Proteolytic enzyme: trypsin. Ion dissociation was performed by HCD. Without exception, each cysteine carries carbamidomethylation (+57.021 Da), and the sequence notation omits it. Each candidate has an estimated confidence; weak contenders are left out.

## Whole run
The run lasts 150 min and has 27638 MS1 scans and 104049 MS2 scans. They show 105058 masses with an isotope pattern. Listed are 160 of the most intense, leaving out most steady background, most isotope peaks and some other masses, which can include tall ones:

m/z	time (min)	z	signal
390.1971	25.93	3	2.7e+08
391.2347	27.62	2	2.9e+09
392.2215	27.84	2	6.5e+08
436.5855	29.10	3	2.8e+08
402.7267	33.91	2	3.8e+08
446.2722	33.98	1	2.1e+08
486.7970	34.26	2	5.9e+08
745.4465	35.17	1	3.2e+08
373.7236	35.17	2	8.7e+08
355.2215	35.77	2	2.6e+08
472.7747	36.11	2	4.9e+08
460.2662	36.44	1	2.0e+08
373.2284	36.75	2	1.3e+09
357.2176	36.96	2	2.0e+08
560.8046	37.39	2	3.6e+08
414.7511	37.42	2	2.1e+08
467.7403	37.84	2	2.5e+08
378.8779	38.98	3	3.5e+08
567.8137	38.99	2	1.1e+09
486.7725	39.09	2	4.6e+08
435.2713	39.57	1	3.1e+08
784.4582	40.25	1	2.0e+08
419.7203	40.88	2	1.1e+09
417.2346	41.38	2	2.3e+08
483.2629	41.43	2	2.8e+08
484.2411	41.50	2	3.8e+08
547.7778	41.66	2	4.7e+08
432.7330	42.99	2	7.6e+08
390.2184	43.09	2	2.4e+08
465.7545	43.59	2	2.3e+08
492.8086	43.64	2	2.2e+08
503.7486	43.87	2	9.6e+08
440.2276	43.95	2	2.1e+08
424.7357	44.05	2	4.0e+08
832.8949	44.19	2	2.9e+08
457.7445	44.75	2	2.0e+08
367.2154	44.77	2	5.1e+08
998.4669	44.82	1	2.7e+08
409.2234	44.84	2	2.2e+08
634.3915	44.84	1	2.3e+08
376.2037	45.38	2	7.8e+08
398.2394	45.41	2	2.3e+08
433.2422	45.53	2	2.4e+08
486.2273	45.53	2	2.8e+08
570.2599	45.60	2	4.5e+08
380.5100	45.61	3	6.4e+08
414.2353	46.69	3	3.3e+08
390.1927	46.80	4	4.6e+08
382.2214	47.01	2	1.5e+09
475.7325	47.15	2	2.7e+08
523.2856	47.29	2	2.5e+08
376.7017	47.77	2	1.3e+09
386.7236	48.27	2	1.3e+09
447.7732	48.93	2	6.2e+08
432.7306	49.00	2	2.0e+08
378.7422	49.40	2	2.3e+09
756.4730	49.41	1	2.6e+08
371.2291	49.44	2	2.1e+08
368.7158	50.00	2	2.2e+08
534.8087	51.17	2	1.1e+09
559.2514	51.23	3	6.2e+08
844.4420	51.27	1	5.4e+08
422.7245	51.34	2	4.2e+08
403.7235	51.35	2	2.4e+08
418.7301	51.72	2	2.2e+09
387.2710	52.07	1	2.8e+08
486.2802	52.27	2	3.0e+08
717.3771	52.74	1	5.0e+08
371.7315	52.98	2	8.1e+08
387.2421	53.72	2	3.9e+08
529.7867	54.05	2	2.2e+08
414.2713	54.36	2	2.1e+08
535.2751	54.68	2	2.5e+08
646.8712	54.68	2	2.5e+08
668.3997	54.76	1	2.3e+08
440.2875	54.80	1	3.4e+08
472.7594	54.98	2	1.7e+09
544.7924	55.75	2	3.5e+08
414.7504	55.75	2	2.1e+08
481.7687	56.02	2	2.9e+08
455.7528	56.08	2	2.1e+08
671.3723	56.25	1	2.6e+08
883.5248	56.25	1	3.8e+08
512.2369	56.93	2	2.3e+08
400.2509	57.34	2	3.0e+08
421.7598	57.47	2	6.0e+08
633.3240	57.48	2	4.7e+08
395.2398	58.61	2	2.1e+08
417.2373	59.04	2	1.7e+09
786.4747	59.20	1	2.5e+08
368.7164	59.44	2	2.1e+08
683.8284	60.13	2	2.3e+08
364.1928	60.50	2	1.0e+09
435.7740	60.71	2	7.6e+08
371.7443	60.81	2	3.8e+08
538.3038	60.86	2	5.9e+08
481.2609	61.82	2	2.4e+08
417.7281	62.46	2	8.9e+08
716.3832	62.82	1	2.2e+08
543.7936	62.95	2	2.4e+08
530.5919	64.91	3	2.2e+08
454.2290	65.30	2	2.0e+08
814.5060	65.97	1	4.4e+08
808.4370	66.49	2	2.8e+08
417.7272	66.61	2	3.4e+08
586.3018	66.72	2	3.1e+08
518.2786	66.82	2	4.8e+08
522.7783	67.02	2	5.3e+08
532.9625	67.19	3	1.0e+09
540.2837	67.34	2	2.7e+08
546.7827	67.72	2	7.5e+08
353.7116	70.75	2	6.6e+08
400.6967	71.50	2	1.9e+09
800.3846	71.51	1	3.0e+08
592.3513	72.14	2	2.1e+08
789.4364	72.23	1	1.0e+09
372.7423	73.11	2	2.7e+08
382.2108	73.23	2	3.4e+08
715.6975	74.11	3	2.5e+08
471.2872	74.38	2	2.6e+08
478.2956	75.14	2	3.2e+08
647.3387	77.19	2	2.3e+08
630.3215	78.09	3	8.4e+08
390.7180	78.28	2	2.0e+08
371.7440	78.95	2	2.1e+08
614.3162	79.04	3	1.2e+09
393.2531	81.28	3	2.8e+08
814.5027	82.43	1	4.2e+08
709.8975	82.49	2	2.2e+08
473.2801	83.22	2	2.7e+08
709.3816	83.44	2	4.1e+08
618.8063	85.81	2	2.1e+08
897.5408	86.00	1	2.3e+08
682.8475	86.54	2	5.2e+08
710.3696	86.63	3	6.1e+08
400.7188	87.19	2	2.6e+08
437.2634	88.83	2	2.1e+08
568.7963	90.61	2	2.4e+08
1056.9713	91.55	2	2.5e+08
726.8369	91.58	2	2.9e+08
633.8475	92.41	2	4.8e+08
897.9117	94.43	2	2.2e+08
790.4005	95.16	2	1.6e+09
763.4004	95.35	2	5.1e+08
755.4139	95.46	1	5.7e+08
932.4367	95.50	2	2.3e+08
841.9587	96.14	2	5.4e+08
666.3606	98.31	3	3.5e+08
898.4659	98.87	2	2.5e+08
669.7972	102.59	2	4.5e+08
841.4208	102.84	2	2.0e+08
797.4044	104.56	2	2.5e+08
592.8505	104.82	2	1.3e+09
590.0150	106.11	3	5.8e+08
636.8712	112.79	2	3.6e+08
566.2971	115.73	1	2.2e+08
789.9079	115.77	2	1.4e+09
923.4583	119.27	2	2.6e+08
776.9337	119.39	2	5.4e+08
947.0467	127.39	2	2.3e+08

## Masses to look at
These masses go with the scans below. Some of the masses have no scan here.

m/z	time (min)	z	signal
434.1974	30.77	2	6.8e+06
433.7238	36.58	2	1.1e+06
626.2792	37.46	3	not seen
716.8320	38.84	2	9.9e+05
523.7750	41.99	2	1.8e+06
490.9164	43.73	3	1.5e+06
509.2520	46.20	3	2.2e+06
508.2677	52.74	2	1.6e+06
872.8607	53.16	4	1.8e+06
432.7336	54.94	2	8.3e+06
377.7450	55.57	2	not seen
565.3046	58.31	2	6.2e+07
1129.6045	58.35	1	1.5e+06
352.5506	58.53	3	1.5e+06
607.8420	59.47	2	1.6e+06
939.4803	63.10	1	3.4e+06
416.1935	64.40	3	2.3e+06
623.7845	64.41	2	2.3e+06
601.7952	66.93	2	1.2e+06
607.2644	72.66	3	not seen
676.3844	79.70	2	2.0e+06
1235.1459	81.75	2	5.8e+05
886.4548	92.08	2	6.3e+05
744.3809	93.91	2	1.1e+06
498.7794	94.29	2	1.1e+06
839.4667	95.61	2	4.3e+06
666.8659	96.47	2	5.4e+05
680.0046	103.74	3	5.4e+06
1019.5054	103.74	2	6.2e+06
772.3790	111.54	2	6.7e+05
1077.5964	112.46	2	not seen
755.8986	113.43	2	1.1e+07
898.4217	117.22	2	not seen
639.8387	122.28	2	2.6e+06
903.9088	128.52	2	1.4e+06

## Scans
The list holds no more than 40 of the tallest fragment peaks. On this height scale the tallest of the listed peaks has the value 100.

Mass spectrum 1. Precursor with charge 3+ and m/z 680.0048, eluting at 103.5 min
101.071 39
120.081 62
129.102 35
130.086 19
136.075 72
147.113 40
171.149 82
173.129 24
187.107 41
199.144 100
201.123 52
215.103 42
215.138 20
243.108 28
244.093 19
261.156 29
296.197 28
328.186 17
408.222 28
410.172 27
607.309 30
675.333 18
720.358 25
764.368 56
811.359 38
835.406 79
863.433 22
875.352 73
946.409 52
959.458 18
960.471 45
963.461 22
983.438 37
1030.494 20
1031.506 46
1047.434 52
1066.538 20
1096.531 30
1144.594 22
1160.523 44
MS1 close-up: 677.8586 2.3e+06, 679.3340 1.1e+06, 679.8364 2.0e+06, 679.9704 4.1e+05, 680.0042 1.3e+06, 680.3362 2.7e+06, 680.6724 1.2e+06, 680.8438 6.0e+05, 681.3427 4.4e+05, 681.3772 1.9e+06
Annotated peaks:
* 147.11 = y1 +K
* 261.16 = y2 +N
* 408.22 = y3 +F
* 764.37 = y6 +NNQ
* 835.41 = y7 +A
* 963.46 = y8 +Q
* 201.12 = b2 +LS
* 720.36 = b6
* 129.10 = y1-H2O
* 130.09 = y1-NH3
* 296.20 = b3-H2O
* 173.13 = a2
* 101.07 = immonium Q
* 120.08 = immonium F
* 136.08 = immonium Y
Rank 1: LSLQDYLNQQANNQFNK, confident, 99%

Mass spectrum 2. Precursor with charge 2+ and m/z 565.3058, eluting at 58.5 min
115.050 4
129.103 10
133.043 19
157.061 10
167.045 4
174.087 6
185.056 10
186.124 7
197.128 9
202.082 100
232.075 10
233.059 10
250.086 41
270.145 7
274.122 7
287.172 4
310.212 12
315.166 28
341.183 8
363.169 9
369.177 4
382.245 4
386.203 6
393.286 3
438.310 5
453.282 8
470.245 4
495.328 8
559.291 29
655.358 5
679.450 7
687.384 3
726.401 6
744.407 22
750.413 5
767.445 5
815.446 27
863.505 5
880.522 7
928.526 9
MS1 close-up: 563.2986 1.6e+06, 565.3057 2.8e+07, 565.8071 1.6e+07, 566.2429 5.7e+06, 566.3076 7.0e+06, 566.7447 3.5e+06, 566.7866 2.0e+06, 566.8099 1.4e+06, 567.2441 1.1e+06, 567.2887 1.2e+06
Annotated peaks:
* 250.09 = y2 +CA
* 363.17 = y3 +I
* 559.29 = y5 +PV
* 687.38 = y6 +K
* 744.41 = y7 +G
* 815.45 = y8 +A
* 928.53 = y9 +L
* 202.08 = b2 +SN
* 315.17 = b3 +L
* 386.20 = b4 +A
* 767.45 = b8
* 880.52 = b9 +I
* 232.08 = y2-H2O
* 185.06 = b2-NH3
* 369.18 = b4-NH3
* 750.41 = b8-NH3
* 863.51 = b9-NH3
* 174.09 = a2
* 287.17 = a3
* 186.12 = int. GK
* 197.13 = int. PV
* 274.12 = int. IC
* 310.21 = int. PVI
* 382.25 = int. GKPV
* 438.31 = int. KPVI
* 470.25 = int. PVIC
* 133.04 = immonium C(cam)
Rank 1: SNLAGKPVICA, confident, 99%

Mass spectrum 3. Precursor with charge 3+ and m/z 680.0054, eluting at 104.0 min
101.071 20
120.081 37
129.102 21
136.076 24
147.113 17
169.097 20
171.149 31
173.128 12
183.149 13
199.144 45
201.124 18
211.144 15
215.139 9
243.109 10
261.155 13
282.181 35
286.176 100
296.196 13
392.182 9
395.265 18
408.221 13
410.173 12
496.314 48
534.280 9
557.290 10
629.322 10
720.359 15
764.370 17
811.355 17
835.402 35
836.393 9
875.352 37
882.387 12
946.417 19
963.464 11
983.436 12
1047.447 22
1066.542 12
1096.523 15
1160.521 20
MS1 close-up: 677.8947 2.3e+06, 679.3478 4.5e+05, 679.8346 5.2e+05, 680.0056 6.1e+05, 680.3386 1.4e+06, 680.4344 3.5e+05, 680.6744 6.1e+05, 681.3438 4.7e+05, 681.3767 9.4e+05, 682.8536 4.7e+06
The same precursor as scan 1. The peaks in common include scan 1's b2, b6, y1, y2, y3, y6, y7 and y8.
Annotated peaks:
* 147.11 = y1 +K
* 261.16 = y2 +N
* 408.22 = y3 +F
* 764.37 = y6 +NNQ
* 835.40 = y7 +A
* 963.46 = y8 +Q
* 201.12 = b2 +LS
* 557.29 = b5 +LQD
* 720.36 = b6 +Y
* 129.10 = y1-H2O
* 296.20 = b3-H2O
* 173.13 = a2
* 392.18 = int. DYL
* 101.07 = immonium Q
* 120.08 = immonium F
* 136.08 = immonium Y
Rank 1: LSLQDYLNQQANNQFNK, confident, 99%

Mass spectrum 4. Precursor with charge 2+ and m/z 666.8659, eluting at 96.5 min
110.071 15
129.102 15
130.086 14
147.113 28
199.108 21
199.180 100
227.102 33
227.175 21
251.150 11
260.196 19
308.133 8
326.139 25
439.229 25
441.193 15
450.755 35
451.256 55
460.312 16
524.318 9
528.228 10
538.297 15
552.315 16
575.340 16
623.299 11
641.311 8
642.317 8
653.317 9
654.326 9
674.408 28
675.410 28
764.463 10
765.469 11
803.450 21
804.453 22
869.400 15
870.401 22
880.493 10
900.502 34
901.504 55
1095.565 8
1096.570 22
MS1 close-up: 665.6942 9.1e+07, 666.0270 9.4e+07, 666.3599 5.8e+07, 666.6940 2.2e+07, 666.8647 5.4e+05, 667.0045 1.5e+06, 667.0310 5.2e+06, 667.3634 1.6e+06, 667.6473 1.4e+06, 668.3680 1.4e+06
Annotated peaks: none made
Rank 1: unknown
Some peaks fit a peptide that may have been co-isolated: LITSHLVDTDPEVDSIIK, 3+, precursor 665.69. Ions: y1 147.11, b2 227.18, y2 260.20, y4 460.31, b5 552.32, y5 575.34, y6 674.41, b7 764.46, y7 803.45, y8 900.50, b10 1095.57

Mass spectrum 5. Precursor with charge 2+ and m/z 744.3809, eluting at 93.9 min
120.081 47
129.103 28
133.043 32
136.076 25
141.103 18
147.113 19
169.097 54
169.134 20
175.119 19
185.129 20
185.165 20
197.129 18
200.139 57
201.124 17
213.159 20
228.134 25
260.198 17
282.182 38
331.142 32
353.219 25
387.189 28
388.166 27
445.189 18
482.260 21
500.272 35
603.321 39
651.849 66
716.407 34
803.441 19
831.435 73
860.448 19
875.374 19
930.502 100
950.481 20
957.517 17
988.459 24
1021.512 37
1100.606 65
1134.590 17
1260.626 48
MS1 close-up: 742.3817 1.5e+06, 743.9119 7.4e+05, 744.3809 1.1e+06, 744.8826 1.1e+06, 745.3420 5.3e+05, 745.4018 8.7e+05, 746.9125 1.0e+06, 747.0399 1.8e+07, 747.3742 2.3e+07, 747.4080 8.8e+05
Annotated peaks:
* 175.12 = y1 +R
* 603.32 = y6
* 716.41 = y7 +I
* 831.44 = y8 +D
* 930.50 = y9 +V
* 1100.61 = y11 +GI
* 228.13 = b2 +NL
* 388.17 = b3 +C
* 445.19 = b4 +G
* 200.14 = a2
* 331.14 = int. LCG
* 133.04 = immonium C(cam)
Rank 1: NLCGIVDIGSNGIR, fairly confident, 90%

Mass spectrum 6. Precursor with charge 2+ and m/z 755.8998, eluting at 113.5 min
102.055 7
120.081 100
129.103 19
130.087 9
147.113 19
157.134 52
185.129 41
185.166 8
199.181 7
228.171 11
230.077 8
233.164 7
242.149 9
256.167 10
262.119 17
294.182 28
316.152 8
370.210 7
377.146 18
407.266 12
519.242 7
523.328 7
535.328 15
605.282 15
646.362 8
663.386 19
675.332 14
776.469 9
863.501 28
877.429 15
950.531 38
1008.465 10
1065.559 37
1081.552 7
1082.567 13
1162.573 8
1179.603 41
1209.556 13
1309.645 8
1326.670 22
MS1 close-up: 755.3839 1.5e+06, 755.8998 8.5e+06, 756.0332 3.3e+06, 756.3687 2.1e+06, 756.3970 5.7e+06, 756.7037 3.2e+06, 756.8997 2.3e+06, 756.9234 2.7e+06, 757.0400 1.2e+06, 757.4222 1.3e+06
Annotated peaks:
* 147.11 = y1 +K
* 294.18 = y2 +F
* 407.27 = y3 +I
* 535.33 = y4 +Q
* 663.39 = y5 +Q
* 776.47 = y6 +I
* 863.50 = y7 +S
* 950.53 = y8 +S
* 1065.56 = y9 +D
* 1179.60 = y10 +N
* 1326.67 = y11 +F
* 185.13 = b2 +AL
* 129.10 = y1-H2O
* 130.09 = y1-NH3
* 646.36 = y5-NH3
* 1162.57 = y10-NH3
* 1309.65 = y11-NH3
* 157.13 = a2
* 230.08 = int. ND
* 242.15 = int. IQ
* 262.12 = int. FN
* 370.21 = int. IQQ
* 377.15 = int. FND
* 120.08 = immonium F
Rank 1: ALFNDSSIQQIFK, confident, 99%

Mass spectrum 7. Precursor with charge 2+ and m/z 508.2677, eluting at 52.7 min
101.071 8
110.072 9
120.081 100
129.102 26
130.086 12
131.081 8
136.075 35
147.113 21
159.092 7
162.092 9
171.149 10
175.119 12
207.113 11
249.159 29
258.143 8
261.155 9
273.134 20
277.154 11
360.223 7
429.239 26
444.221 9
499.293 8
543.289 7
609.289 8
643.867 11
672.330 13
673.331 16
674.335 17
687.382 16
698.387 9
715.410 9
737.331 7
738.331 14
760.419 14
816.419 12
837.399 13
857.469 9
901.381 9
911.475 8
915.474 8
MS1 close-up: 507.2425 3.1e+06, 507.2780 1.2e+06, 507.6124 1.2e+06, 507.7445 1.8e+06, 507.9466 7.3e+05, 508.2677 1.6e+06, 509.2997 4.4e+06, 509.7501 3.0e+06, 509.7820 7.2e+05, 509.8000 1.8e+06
Annotated peaks:
* 147.11 = y1 +K
* 261.16 = y2 +N
* 360.22 = y3 +V
* 715.41 = y6 +QQV
* 129.10 = y1-H2O
* 130.09 = y1-NH3
* 698.39 = y6-NH3
* 273.13 = a2
* 101.07 = immonium Q
* 159.09 = immonium W
Rank 1: NWQQVVNK, confident, 99%

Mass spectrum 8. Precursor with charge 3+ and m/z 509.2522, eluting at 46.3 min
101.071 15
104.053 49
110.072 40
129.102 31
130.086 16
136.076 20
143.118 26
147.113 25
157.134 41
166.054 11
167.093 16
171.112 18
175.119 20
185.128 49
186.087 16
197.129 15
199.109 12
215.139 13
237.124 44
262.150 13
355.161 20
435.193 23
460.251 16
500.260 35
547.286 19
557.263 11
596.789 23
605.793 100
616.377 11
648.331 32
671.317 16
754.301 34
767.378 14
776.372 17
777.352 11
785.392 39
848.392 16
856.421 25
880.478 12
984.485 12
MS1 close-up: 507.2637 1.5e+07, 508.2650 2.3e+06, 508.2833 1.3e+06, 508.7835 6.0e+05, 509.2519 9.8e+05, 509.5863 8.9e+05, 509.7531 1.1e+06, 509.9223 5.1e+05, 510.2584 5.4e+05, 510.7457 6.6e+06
Annotated peaks:
* 175.12 = y1 +R
* 262.15 = y2 +S
* 460.25 = y4 +PT
* 547.29 = y5 +S
* 648.33 = y6 +T
* 785.39 = y7 +H
* 856.42 = y8 +A
* 984.49 = y9 +Q
* 557.26 = y10++ +E
* 605.79 = y11++ +P
* 671.32 = y12++ +M
* 185.13 = b2 +LA
* 767.38 = y7-H2O
* 596.79 = y11-H2O++
* 157.13 = a2
* 171.11 = int. PT-CO
* 199.11 = int. PT
* 355.16 = int. PEQ
* 101.07 = immonium Q
* 104.05 = immonium M
* 110.07 = immonium H
Rank 1: LAMPEQAHTSPTSR, confident, 99%

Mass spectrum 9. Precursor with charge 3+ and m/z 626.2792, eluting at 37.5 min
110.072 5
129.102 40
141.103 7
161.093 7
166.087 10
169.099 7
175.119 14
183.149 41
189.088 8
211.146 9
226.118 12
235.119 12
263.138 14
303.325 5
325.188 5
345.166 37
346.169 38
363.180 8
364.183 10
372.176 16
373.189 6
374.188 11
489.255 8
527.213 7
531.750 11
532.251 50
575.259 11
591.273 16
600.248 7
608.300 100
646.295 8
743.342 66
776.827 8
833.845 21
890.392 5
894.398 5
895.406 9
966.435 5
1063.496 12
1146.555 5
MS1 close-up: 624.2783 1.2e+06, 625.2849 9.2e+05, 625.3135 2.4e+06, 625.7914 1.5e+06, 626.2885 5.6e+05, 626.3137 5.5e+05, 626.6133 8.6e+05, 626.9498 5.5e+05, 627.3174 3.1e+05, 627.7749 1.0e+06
Annotated peaks:
* 175.12 = y1 +R
* 575.26 = y5
* 646.30 = y6 +A
* 743.34 = y7 +P
* 372.18 = y7++
* 1146.56 = y11
* 776.83 = y14++ +CDM
* 833.85 = y15++ +N
* 890.39 = y16++ +I
* 211.15 = b2 +PI
* 325.19 = b3 +N
* 600.25 = b5 +CD
* 183.15 = a2
* 226.12 = int. PAG
Rank 1: PINCDMSTSKPAGNNDR, confident, 99%

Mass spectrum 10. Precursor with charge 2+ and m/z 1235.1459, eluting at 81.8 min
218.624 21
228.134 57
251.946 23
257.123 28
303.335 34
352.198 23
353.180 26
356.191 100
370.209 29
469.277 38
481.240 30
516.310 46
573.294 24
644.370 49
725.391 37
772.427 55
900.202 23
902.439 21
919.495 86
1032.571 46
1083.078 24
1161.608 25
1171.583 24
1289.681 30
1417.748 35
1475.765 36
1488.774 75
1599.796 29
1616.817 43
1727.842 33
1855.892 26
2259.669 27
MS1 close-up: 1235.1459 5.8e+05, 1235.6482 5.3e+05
Annotated peaks:
* 516.31 = y4
* 644.37 = y5 +Q
* 772.43 = y6 +Q
* 919.50 = y7 +F
* 1032.57 = y8 +L
* 1161.61 = y9 +E
* 1289.68 = y10 +Q
* 1417.75 = y11 +Q
* 1488.77 = y12 +A
* 1616.82 = y13 +Q
* 228.13 = b2 +VQ
* 356.19 = b3 +Q
* 469.28 = b4 +L
* 725.39 = b6 +QQ
* 1599.80 = y13-NH3
* 1727.84 = y14-NH3
* 257.12 = int. QQ
* 370.21 = int. QQL
Rank 1: VQQLQQQQAQQELFQQQLQK, confident, 99%

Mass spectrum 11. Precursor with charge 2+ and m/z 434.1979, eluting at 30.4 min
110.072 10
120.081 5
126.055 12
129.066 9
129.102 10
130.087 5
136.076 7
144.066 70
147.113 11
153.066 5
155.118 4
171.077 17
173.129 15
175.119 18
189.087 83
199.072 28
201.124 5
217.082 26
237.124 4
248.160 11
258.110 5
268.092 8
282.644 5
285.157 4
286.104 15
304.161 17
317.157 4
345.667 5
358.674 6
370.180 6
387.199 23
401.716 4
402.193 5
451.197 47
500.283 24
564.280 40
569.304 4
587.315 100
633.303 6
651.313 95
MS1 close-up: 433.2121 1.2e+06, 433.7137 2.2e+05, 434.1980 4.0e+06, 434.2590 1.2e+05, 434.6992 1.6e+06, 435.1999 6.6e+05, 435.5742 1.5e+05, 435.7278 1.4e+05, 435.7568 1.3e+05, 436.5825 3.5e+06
Annotated peaks:
* 175.12 = y1 +R
* 304.16 = y2 +E
* 451.20 = y3 +M[Oxidation]
* 564.28 = y4 +L
* 282.64 = y4++
* 651.31 = y5 +S
* 217.08 = b2 +DT
* 387.20 = y3-CH4SO
* 500.28 = y4-CH4SO
* 587.32 = y5-CH4SO
* 633.30 = y5-H2O
* 317.16 = y5-H2O++
* 199.07 = b2-H2O
* 286.10 = b3-H2O
* 189.09 = a2
* 173.13 = int. SL-CO
* 201.12 = int. SL
Rank 1: DTSLM[Oxidation]ER, confident, 99%

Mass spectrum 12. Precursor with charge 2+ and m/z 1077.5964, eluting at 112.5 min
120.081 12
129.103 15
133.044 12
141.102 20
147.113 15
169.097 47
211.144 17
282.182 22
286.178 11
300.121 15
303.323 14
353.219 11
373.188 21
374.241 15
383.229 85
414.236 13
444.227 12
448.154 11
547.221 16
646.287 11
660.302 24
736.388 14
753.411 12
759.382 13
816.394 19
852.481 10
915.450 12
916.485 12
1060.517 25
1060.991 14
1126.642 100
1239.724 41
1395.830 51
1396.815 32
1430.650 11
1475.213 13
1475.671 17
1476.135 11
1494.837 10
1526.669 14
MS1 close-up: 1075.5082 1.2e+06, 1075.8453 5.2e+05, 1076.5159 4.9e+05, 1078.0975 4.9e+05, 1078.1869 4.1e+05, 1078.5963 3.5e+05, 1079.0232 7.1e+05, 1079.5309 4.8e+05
Annotated peaks:
* 147.11 = y1 +K
* 374.24 = y3 +VQ
* 1126.64 = y10
* 1239.72 = y11 +I
* 1395.83 = y13 +GV
* 373.19 = b3 +VIC
* 444.23 = b4 +A
* 660.30 = b6 +SE
* 759.38 = b7 +V
* 816.39 = b8 +G
* 915.45 = b9 +V
* 129.10 = y1-H2O
* 414.24 = int. NSLV
* 133.04 = immonium C(cam)
Rank 1: VICASEVGVIPIENSLVVQK, fairly confident, 90%

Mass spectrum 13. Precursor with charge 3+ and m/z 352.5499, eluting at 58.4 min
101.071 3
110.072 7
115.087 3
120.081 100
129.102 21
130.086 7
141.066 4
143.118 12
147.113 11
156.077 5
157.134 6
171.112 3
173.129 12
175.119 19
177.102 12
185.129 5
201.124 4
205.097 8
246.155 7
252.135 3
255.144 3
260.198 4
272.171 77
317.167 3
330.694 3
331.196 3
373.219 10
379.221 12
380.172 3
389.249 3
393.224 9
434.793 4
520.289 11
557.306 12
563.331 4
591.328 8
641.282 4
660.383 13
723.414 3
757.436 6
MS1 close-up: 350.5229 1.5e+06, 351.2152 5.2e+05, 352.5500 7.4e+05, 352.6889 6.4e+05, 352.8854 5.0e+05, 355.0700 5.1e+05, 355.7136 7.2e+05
Annotated peaks:
* 175.12 = y1 +R
* 246.16 = y2 +A
* 393.22 = y3 +F
* 563.33 = y5 +GL
* 660.38 = y6 +P
* 330.69 = y6++
* 757.44 = y7 +P
* 379.22 = y7++
* 171.11 = b2 +AV
* 143.12 = a2
* 252.14 = int. PPG
* 120.08 = immonium F
Rank 1: AVKPPGLFAR, confident, 99%

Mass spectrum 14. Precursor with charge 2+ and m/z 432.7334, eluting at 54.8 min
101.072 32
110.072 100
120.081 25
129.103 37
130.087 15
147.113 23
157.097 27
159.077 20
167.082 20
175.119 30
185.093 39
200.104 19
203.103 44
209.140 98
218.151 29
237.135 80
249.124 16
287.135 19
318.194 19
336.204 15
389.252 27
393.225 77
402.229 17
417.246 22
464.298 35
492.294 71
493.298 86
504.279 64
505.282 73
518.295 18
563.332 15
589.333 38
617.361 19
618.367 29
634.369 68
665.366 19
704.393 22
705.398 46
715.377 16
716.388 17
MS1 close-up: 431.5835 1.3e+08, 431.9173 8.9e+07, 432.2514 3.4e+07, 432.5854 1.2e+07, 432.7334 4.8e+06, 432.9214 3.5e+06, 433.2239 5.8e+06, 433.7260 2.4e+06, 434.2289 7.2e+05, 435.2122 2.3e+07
Annotated peaks:
* 175.12 = y1 +R
* 389.25 = y3 +TL
* 518.30 = y4 +E
* 589.33 = y5 +A
Rank 1: KM[Oxidation]AETLR, fairly confident, 85%

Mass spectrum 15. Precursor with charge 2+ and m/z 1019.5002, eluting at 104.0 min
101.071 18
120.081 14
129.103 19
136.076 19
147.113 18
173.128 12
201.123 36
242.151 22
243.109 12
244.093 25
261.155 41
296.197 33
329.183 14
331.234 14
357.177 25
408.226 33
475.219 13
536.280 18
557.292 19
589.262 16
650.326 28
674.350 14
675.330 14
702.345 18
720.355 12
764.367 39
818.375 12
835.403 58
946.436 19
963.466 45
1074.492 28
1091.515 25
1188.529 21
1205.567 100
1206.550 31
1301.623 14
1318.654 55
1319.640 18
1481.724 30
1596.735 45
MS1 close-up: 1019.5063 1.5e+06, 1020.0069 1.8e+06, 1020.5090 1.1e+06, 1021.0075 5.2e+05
The same neutral mass as scan 1, in a different charge state and at about the same time. Shared peaks include that scan's b2, b6, y1, y2, y3, y6, y7 and y8.
Annotated peaks:
* 147.11 = y1 +K
* 261.16 = y2 +N
* 408.23 = y3 +F
* 536.28 = y4 +Q
* 650.33 = y5 +N
* 764.37 = y6 +N
* 835.40 = y7 +A
* 963.47 = y8 +Q
* 1091.52 = y9 +Q
* 1205.57 = y10 +N
* 1318.65 = y11 +L
* 1481.72 = y12 +Y
* 1596.74 = y13 +D
* 201.12 = b2 +LS
* 557.29 = b5 +LQD
* 720.36 = b6 +Y
* 129.10 = y1-H2O
* 818.38 = y7-NH3
* 946.44 = y8-NH3
* 1074.49 = y9-NH3
* 1188.53 = y10-NH3
* 1301.62 = y11-NH3
* 296.20 = b3-H2O
* 702.35 = b6-H2O
* 173.13 = a2
* 242.15 = int. LQ
* 243.11 = int. NQ
* 244.09 = int. QD
* 329.18 = int. SLQ
* 357.18 = int. LQD
* 101.07 = immonium Q
* 120.08 = immonium F
* 136.08 = immonium Y
Rank 1: LSLQDYLNQQANNQFNK, confident, 99%

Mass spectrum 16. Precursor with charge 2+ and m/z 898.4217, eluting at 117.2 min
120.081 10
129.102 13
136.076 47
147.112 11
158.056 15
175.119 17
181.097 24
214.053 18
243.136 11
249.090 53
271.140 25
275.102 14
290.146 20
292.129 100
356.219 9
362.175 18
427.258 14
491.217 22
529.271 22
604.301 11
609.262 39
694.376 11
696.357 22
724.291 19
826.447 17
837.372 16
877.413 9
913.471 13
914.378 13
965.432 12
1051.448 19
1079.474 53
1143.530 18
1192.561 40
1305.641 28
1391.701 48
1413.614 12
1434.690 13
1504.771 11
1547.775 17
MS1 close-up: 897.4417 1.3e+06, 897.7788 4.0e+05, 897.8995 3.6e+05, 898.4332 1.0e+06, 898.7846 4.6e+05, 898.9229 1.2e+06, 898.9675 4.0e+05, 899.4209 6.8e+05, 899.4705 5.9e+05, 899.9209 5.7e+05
Annotated peaks:
* 175.12 = y1 +R
* 290.15 = y2 +D
* 609.26 = y5 +GFD
* 724.29 = y6 +D
* 837.37 = y7 +L
* 965.43 = y8 +Q
* 1079.47 = y9 +N
* 1192.56 = y10 +L
* 1305.64 = y11 +L
* 1434.69 = y12 +E
* 1547.78 = y13 +L
* 249.09 = b2 +TM[Oxidation]
* 362.18 = b3 +L
* 491.22 = b4 +E
* 604.30 = b5 +L
* 1391.70 = b12
* 243.14 = int. LE
* 356.22 = int. LEL
* 120.08 = immonium F
Rank 1: TM[Oxidation]LELLNQLDGFDDR, fairly confident, 90%

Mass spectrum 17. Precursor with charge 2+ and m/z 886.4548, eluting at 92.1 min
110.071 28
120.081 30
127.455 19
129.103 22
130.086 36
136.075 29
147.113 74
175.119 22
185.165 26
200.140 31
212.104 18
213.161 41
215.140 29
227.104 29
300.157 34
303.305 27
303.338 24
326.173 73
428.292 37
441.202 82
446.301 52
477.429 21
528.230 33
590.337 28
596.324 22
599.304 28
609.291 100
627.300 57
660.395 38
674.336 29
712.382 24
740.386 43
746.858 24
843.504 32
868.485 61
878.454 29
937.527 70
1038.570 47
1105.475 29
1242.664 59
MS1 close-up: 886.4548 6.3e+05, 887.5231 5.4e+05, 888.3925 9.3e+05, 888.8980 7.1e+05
Annotated peaks:
* 147.11 = y1 +K
* 590.34 = y5
* 937.53 = y8 +PLH
* 1038.57 = y9 +T
* 1242.66 = y11 +GF
* 300.16 = b3 +IAD
* 129.10 = y1-H2O
* 130.09 = y1-NH3
* 110.07 = immonium H
* 120.08 = immonium F
Rank 1: IADTEGFTPLHWGTVK, fairly confident, 90%

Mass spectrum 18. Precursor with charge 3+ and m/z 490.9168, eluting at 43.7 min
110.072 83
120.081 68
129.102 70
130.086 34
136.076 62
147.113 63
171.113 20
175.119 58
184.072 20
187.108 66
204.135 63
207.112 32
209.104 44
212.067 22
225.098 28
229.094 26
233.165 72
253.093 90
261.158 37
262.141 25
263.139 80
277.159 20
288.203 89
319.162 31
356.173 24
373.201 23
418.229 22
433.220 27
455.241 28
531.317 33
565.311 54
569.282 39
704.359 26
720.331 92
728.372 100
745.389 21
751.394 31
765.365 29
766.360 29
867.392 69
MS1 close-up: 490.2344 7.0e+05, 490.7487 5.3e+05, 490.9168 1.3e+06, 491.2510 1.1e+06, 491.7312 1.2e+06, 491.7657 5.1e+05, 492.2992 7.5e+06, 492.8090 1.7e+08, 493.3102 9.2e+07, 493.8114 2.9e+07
Annotated peaks:
* 147.11 = y1 +K
* 704.36 = y6
* 209.10 = b2 +HA
* 356.17 = b3 +F
* 455.24 = b4 +V
* 569.28 = b5 +N
* 129.10 = y1-H2O
* 130.09 = y1-NH3
* 110.07 = immonium H
* 120.08 = immonium F
Rank 1: HAFVNPTENSQVK, confident, 99%

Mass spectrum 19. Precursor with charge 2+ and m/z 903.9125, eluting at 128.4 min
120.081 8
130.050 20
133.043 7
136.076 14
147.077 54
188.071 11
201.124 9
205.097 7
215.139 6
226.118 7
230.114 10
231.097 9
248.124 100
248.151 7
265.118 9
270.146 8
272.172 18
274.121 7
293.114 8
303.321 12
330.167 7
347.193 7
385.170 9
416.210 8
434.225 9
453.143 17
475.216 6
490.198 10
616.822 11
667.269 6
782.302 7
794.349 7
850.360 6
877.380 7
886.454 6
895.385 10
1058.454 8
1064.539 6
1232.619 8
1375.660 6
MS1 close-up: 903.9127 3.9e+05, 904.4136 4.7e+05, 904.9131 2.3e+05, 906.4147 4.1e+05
Annotated peaks:
* 147.08 = y1 +Q
* 248.12 = y2 +T
* 347.19 = y3 +V
* 434.23 = y4 +S
* 293.11 = b2 +YE
* 453.14 = b3 +C
* 667.27 = b5 +LT
* 782.30 = b6 +D
* 895.39 = b7 +L
* 1058.45 = b8 +Y
* 130.05 = y1-NH3
* 230.11 = y2-H2O
* 231.10 = y2-NH3
* 330.17 = y3-NH3
* 416.21 = y4-H2O
* 877.38 = b7-H2O
* 265.12 = a2
* 201.12 = int. SI
* 215.14 = int. LT
* 274.12 = int. CL
* 490.20 = int. CLTD
* 133.04 = immonium C(cam)
* 136.08 = immonium Y
Rank 1: YECLTDLYDSISVTQ, confident, 99%

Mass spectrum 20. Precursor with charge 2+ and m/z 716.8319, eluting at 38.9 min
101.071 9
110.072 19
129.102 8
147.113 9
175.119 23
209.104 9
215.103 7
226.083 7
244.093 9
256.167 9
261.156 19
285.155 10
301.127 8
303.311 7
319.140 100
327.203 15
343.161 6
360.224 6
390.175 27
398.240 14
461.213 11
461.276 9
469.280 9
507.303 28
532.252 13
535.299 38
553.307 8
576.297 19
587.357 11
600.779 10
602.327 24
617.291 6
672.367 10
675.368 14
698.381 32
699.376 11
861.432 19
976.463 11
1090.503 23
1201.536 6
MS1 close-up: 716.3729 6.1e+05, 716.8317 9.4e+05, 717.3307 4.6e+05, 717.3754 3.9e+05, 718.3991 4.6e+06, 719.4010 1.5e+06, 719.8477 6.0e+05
Annotated peaks:
* 147.11 = y1 +K
* 261.16 = y2 +N
* 360.22 = y3 +V
* 461.28 = y4 +T
* 576.30 = y5 +D
* 675.37 = y6 +V
* 861.43 = y8 +GE
* 976.46 = y9 +D
* 1090.50 = y10 +N
* 215.10 = b2 +VD
* 343.16 = b3 +Q
* 129.10 = y1-H2O
* 1201.54 = y11-NH3
* 600.78 = y11-H2O++
* 101.07 = immonium Q
Rank 1: VDQNDGEVDTVNK, confident, 99%

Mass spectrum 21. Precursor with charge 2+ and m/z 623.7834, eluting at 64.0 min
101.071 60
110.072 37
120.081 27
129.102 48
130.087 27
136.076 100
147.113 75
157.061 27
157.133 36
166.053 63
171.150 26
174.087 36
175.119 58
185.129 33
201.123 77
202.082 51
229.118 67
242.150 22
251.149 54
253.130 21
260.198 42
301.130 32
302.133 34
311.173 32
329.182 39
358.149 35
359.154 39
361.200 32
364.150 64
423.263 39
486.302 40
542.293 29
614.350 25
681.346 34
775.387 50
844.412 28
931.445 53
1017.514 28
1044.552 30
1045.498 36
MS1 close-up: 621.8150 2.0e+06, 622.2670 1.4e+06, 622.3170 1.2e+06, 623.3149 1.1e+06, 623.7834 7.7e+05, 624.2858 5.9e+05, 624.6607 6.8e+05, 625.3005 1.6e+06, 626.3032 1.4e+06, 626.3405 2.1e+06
Annotated peaks:
* 147.11 = y1 +K
* 260.20 = y2 +L
* 423.26 = y3 +Y
* 681.35 = y5 +EE
* 844.41 = y6 +Y
* 931.45 = y7 +S
* 1045.50 = y8 +N
* 202.08 = b2 +NS
* 129.10 = y1-H2O
* 130.09 = y1-NH3
* 174.09 = a2
* 136.08 = immonium Y
Rank 1: NSNSYEEYLK, confident, 99%

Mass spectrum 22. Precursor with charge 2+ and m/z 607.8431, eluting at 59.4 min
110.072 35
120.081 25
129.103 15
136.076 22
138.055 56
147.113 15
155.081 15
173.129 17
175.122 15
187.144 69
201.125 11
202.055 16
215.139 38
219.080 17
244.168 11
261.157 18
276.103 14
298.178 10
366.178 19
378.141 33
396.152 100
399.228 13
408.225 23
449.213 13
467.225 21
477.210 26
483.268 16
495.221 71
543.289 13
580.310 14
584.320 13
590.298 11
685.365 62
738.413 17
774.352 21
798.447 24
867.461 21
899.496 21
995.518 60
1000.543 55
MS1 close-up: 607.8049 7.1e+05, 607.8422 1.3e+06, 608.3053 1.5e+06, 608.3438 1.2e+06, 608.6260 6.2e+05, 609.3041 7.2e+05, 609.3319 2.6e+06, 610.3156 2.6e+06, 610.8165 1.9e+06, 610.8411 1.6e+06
Annotated peaks:
* 175.12 = y1 +R
* 483.27 = y4 +PNP
* 584.32 = y5 +T
* 685.37 = y6 +T
* 798.45 = y7 +I
* 899.50 = y8 +T
* 1000.54 = y9 +T
* 215.14 = b2 +TI
* 298.18 = b3-H2O
* 399.23 = b4-H2O
* 187.14 = a2
Rank 1: TITTITTPNPR, confident, 99%

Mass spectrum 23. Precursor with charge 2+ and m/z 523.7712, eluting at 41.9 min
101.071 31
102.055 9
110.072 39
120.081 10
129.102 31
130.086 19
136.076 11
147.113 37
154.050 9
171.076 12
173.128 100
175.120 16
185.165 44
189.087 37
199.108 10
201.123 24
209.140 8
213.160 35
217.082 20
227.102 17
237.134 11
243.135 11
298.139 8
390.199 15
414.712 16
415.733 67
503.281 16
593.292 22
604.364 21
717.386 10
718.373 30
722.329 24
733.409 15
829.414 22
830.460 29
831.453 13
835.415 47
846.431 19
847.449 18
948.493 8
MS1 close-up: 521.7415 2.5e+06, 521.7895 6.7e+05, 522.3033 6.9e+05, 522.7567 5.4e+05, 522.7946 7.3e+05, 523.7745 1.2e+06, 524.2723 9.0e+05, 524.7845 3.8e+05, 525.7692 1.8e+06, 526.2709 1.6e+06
Annotated peaks:
* 147.11 = y1 +K
* 604.36 = y6
* 733.41 = y7 +E
* 830.46 = y8 +P
* 415.73 = y8++
* 217.08 = b2 +SE
* 129.10 = y1-H2O
* 130.09 = y1-NH3
* 189.09 = a2
* 298.14 = int. PEA
* 102.06 = immonium E
Rank 1: SEPEATLATK, fairly confident, 90%

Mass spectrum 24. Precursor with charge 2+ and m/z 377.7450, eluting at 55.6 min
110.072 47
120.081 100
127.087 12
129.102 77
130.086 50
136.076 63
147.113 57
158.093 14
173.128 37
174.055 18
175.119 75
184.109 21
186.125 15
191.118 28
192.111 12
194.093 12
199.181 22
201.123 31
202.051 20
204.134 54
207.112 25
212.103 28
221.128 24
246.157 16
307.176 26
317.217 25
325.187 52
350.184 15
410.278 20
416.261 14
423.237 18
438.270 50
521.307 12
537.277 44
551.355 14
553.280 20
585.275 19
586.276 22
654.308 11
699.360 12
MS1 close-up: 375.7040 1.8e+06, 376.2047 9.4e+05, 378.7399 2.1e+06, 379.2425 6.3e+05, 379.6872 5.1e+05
Annotated peaks:
* 147.11 = y1 +K
* 204.13 = y2 +G
* 317.22 = y3 +L
* 212.10 = b2 +QT[Dehydrated]
* 325.19 = b3 +L
* 438.27 = b4 +I
* 551.36 = b5 +L
* 129.10 = y1-H2O
* 130.09 = y1-NH3
* 186.13 = y2-H2O
* 194.09 = b2-H2O
* 307.18 = b3-H2O
* 184.11 = a2
* 410.28 = a4
Rank 1: QT[Dehydrated]LILGK, fairly confident, 85%

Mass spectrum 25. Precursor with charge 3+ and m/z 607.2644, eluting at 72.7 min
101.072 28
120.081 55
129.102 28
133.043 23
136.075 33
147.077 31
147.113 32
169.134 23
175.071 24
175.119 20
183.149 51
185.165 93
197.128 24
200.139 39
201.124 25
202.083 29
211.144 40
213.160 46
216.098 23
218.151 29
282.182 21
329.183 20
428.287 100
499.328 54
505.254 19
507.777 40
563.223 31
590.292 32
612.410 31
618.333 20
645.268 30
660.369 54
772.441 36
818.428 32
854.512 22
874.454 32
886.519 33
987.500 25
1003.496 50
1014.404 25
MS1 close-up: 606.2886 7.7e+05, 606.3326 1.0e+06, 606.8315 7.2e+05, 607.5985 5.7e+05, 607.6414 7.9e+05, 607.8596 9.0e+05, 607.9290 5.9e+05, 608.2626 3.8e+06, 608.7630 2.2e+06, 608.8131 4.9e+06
Annotated peaks:
* 175.12 = y1 +R
* 1014.40 = y7
* 645.27 = y9++ +FQ
* 563.22 = y8-NH3++
* 175.07 = a2
* 101.07 = immonium Q
* 120.08 = immonium F
* 133.04 = immonium C(cam)
* 136.08 = immonium Y
Rank 1: DSNTLFQECSHYYR, tentative, 60%

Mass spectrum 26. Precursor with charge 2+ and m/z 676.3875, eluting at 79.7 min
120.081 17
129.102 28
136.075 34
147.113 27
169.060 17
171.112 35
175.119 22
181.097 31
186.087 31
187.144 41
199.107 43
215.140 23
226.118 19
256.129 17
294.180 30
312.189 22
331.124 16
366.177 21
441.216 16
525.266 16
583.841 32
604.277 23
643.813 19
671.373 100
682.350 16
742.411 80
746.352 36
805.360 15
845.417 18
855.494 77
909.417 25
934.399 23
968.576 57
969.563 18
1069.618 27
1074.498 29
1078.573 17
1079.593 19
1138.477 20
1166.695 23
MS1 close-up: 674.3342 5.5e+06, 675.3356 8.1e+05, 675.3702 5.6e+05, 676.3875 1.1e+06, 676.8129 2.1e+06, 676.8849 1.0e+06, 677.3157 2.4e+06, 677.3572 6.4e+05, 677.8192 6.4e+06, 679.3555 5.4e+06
Annotated peaks:
* 147.11 = y1 +K
* 671.37 = y6
* 742.41 = y7 +A
* 855.49 = y8 +L
* 968.58 = y9 +L
* 1069.62 = y10 +T
* 583.84 = y11++ +P
* 186.09 = b2 +AN
* 129.10 = y1-H2O
* 169.06 = b2-NH3
* 366.18 = b4-H2O
* 171.11 = int. PT-CO
* 181.10 = int. PT-H2O
* 187.14 = int. TL-CO
* 199.11 = int. PT
* 215.14 = int. TL
* 226.12 = int. PQ
* 294.18 = int. PTL-H2O
* 312.19 = int. PTL
* 525.27 = int. PQIAD
Rank 1: ANPTLLAPQIADK, fairly confident, 90%

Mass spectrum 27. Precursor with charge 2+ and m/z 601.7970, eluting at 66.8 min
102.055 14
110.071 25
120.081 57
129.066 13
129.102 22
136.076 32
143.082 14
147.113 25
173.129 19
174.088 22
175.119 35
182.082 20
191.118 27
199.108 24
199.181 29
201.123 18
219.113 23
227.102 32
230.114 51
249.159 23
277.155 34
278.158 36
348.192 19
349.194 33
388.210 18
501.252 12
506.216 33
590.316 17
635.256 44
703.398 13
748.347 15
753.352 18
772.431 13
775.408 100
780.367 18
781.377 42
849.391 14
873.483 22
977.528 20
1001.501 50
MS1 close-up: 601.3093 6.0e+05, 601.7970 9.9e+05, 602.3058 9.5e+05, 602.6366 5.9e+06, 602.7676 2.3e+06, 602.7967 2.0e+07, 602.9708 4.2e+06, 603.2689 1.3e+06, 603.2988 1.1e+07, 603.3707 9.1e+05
Annotated peaks:
* 175.12 = y1 +R
* 775.41 = y6
* 388.21 = y6++
* 1001.50 = y8 +PE
* 501.25 = y8++
* 174.09 = a2
* 102.06 = immonium E
* 120.08 = immonium F
Rank 1: NSPEPNEFLR, doubtful, 35%

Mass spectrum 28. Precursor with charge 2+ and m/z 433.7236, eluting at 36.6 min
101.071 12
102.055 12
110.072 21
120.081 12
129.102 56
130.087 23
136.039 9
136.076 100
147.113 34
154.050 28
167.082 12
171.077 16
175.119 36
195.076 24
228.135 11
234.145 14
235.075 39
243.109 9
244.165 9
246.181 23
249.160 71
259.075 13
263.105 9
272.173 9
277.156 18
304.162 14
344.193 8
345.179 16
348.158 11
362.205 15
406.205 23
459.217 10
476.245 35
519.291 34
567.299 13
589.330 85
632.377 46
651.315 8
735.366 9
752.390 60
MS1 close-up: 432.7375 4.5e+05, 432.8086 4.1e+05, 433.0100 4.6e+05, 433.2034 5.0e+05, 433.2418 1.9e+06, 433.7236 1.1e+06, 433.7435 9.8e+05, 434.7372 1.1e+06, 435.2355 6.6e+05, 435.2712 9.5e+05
Annotated peaks:
* 175.12 = y1 +R
* 304.16 = y2 +E
* 519.29 = y4 +KS
* 632.38 = y5 +L
* 235.08 = b2 +M[Oxidation]S
* 348.16 = b3 +L
* 171.08 = b2-CH4SO
* 345.18 = int. KSE
* 102.06 = immonium E
Rank 1: M[Oxidation]SLKSER, leaning, 75%

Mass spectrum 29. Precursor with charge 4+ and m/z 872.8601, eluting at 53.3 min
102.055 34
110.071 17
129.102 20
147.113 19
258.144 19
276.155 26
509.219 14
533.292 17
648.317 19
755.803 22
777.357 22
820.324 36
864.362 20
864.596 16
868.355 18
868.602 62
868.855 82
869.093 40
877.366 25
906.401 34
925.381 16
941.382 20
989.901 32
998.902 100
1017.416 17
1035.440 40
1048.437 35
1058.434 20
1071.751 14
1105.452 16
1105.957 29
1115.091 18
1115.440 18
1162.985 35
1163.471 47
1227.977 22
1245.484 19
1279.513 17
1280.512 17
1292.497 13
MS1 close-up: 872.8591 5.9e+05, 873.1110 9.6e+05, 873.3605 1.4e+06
Annotated peaks:
* 147.11 = y1 +K
* 276.16 = y2 +E
* 533.29 = y4 +KE
* 648.32 = y5 +D
* 777.36 = y6 +E
* 906.40 = y7 +E
* 1035.44 = y8 +E
* 1279.51 = y10 +DE
* 868.86 = y14++
* 925.38 = y15++ +L
* 989.90 = y16++ +E
* 1058.43 = y17++ +H
* 1245.48 = b10
* 755.80 = b12++ +QH
* 820.32 = b13++ +E
* 941.38 = b15++ +LE
* 998.90 = b16++ +D
* 1048.44 = b17++ +V
* 1105.45 = b18++ +N
* 1162.99 = b19++ +D
* 1071.75 = b26+++
* 129.10 = y1-H2O
* 258.14 = y2-H2O
* 509.22 = y8-H2O++
* 102.06 = a1
* 868.36 = parent-H2O++++
* 868.60 = parent-NH3++++
* 1163.47 = parent+++
* 110.07 = immonium H
* 1105.96 = b18++ M+1
* 1280.51 = y10 M+1
Rank 1: EAEREEENEEQHELEDVNDEEEEDKEEK, confident, 99%

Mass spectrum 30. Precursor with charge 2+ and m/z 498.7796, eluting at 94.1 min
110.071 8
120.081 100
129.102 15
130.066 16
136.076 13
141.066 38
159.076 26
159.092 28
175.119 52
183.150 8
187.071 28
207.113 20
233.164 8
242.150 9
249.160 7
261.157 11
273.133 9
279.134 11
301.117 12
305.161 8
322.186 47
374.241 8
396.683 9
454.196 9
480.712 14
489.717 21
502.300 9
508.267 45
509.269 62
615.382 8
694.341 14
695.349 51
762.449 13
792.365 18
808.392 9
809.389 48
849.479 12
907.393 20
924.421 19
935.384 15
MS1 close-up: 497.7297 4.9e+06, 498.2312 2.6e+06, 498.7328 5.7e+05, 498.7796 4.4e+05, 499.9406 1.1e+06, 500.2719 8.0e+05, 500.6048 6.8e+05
Annotated peaks:
* 261.16 = y2 +NK
* 374.24 = y3 +L
* 502.30 = y4 +Q
* 615.38 = y5 +L
* 762.45 = y6 +F
* 849.48 = y7 +S
* 129.10 = y1-H2O
* 207.11 = a2
* 120.08 = immonium F
Rank 1: FSFLQLNK, confident, 99%

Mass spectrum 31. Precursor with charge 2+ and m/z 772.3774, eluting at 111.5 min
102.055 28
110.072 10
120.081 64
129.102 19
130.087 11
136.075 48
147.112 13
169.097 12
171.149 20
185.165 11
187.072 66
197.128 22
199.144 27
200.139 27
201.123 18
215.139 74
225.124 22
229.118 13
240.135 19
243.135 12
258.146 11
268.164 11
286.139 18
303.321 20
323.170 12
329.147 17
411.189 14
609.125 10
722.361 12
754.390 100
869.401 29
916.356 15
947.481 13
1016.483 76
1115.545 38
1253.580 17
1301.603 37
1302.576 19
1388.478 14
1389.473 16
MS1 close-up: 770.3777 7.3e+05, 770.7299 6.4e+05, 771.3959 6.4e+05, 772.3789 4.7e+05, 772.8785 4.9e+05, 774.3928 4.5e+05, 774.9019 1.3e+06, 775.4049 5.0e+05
Annotated peaks:
* 329.15 = y2 +YF
* 754.39 = y6
* 869.40 = y7 +D
* 1016.48 = y8 +F
* 1115.55 = y9 +V
* 1301.60 = y11 +GE
* 243.14 = b2 +EL
* 225.12 = b2-H2O
* 411.19 = b4-H2O
* 102.06 = a1
* 215.14 = a2
* 169.10 = int. PA
* 187.07 = int. GE
* 201.12 = int. EV-CO
* 229.12 = int. EV
* 286.14 = int. GEV
* 120.08 = immonium F
* 136.08 = immonium Y
Rank 1: ELGEVFDTRPAYF, confident, 99%

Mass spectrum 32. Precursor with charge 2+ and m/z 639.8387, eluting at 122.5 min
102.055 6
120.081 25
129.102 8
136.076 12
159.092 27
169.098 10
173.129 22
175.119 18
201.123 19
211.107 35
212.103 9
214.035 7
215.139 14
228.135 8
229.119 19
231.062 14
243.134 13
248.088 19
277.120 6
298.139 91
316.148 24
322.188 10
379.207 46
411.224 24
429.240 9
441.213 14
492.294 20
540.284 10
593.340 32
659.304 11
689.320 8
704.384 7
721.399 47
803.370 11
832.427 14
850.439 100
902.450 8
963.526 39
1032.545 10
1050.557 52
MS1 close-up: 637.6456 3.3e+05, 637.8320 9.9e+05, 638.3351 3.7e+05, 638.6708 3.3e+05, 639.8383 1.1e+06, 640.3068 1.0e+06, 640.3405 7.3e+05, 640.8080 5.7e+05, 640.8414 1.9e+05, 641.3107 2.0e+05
Annotated peaks:
* 175.12 = y1 +R
* 322.19 = y2 +F
* 379.21 = y3 +G
* 492.29 = y4 +L
* 593.34 = y5 +T
* 721.40 = y6 +Q
* 850.44 = y7 +E
* 963.53 = y8 +L
* 1050.56 = y9 +S
* 229.12 = b2 +[Acetyl]-SV
* 316.15 = b3 +S
* 429.24 = b4 +L
* 832.43 = y7-H2O
* 1032.55 = y9-H2O
* 211.11 = b2-H2O
* 298.14 = b3-H2O
* 411.22 = b4-H2O
* 102.06 = a1
* 201.12 = a2
* 215.14 = int. TL
* 243.13 = int. LE
* 120.08 = immonium F
Rank 1: [Acetyl]-SVSLEQTLGFR, confident, 99%

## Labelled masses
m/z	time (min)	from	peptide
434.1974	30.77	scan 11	DTSLM[Oxidation]ER
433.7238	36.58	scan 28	M[Oxidation]SLKSER (uncertain)
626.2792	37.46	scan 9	PINCDMSTSKPAGNNDR
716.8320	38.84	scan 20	VDQNDGEVDTVNK
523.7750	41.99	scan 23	SEPEATLATK
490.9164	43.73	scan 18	HAFVNPTENSQVK
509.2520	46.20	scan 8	LAMPEQAHTSPTSR
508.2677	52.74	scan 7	NWQQVVNK
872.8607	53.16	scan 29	EAEREEENEEQHELEDVNDEEEEDKEEK
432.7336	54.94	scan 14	KM[Oxidation]AETLR
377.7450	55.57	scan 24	QT[Dehydrated]LILGK
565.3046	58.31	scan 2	SNLAGKPVICA
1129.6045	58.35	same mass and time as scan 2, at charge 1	SNLAGKPVICA
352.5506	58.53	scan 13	AVKPPGLFAR
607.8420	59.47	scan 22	TITTITTPNPR
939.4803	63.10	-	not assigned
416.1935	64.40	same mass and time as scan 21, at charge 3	NSNSYEEYLK
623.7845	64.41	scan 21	NSNSYEEYLK
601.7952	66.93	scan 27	NSPEPNEFLR (only a guess)
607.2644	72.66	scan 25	DSNTLFQECSHYYR (uncertain)
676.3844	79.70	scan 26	ANPTLLAPQIADK
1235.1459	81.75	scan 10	VQQLQQQQAQQELFQQQLQK
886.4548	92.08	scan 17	IADTEGFTPLHWGTVK
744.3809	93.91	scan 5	NLCGIVDIGSNGIR
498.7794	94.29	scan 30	FSFLQLNK
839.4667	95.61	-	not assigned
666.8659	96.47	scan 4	not assigned
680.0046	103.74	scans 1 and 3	LSLQDYLNQQANNQFNK
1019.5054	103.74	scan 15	LSLQDYLNQQANNQFNK
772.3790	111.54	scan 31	ELGEVFDTRPAYF
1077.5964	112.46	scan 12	VICASEVGVIPIENSLVVQK
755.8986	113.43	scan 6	ALFNDSSIQQIFK
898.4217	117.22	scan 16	TM[Oxidation]LELLNQLDGFDDR
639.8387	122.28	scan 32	[Acetyl]-SVSLEQTLGFR
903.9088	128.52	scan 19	YECLTDLYDSISVTQ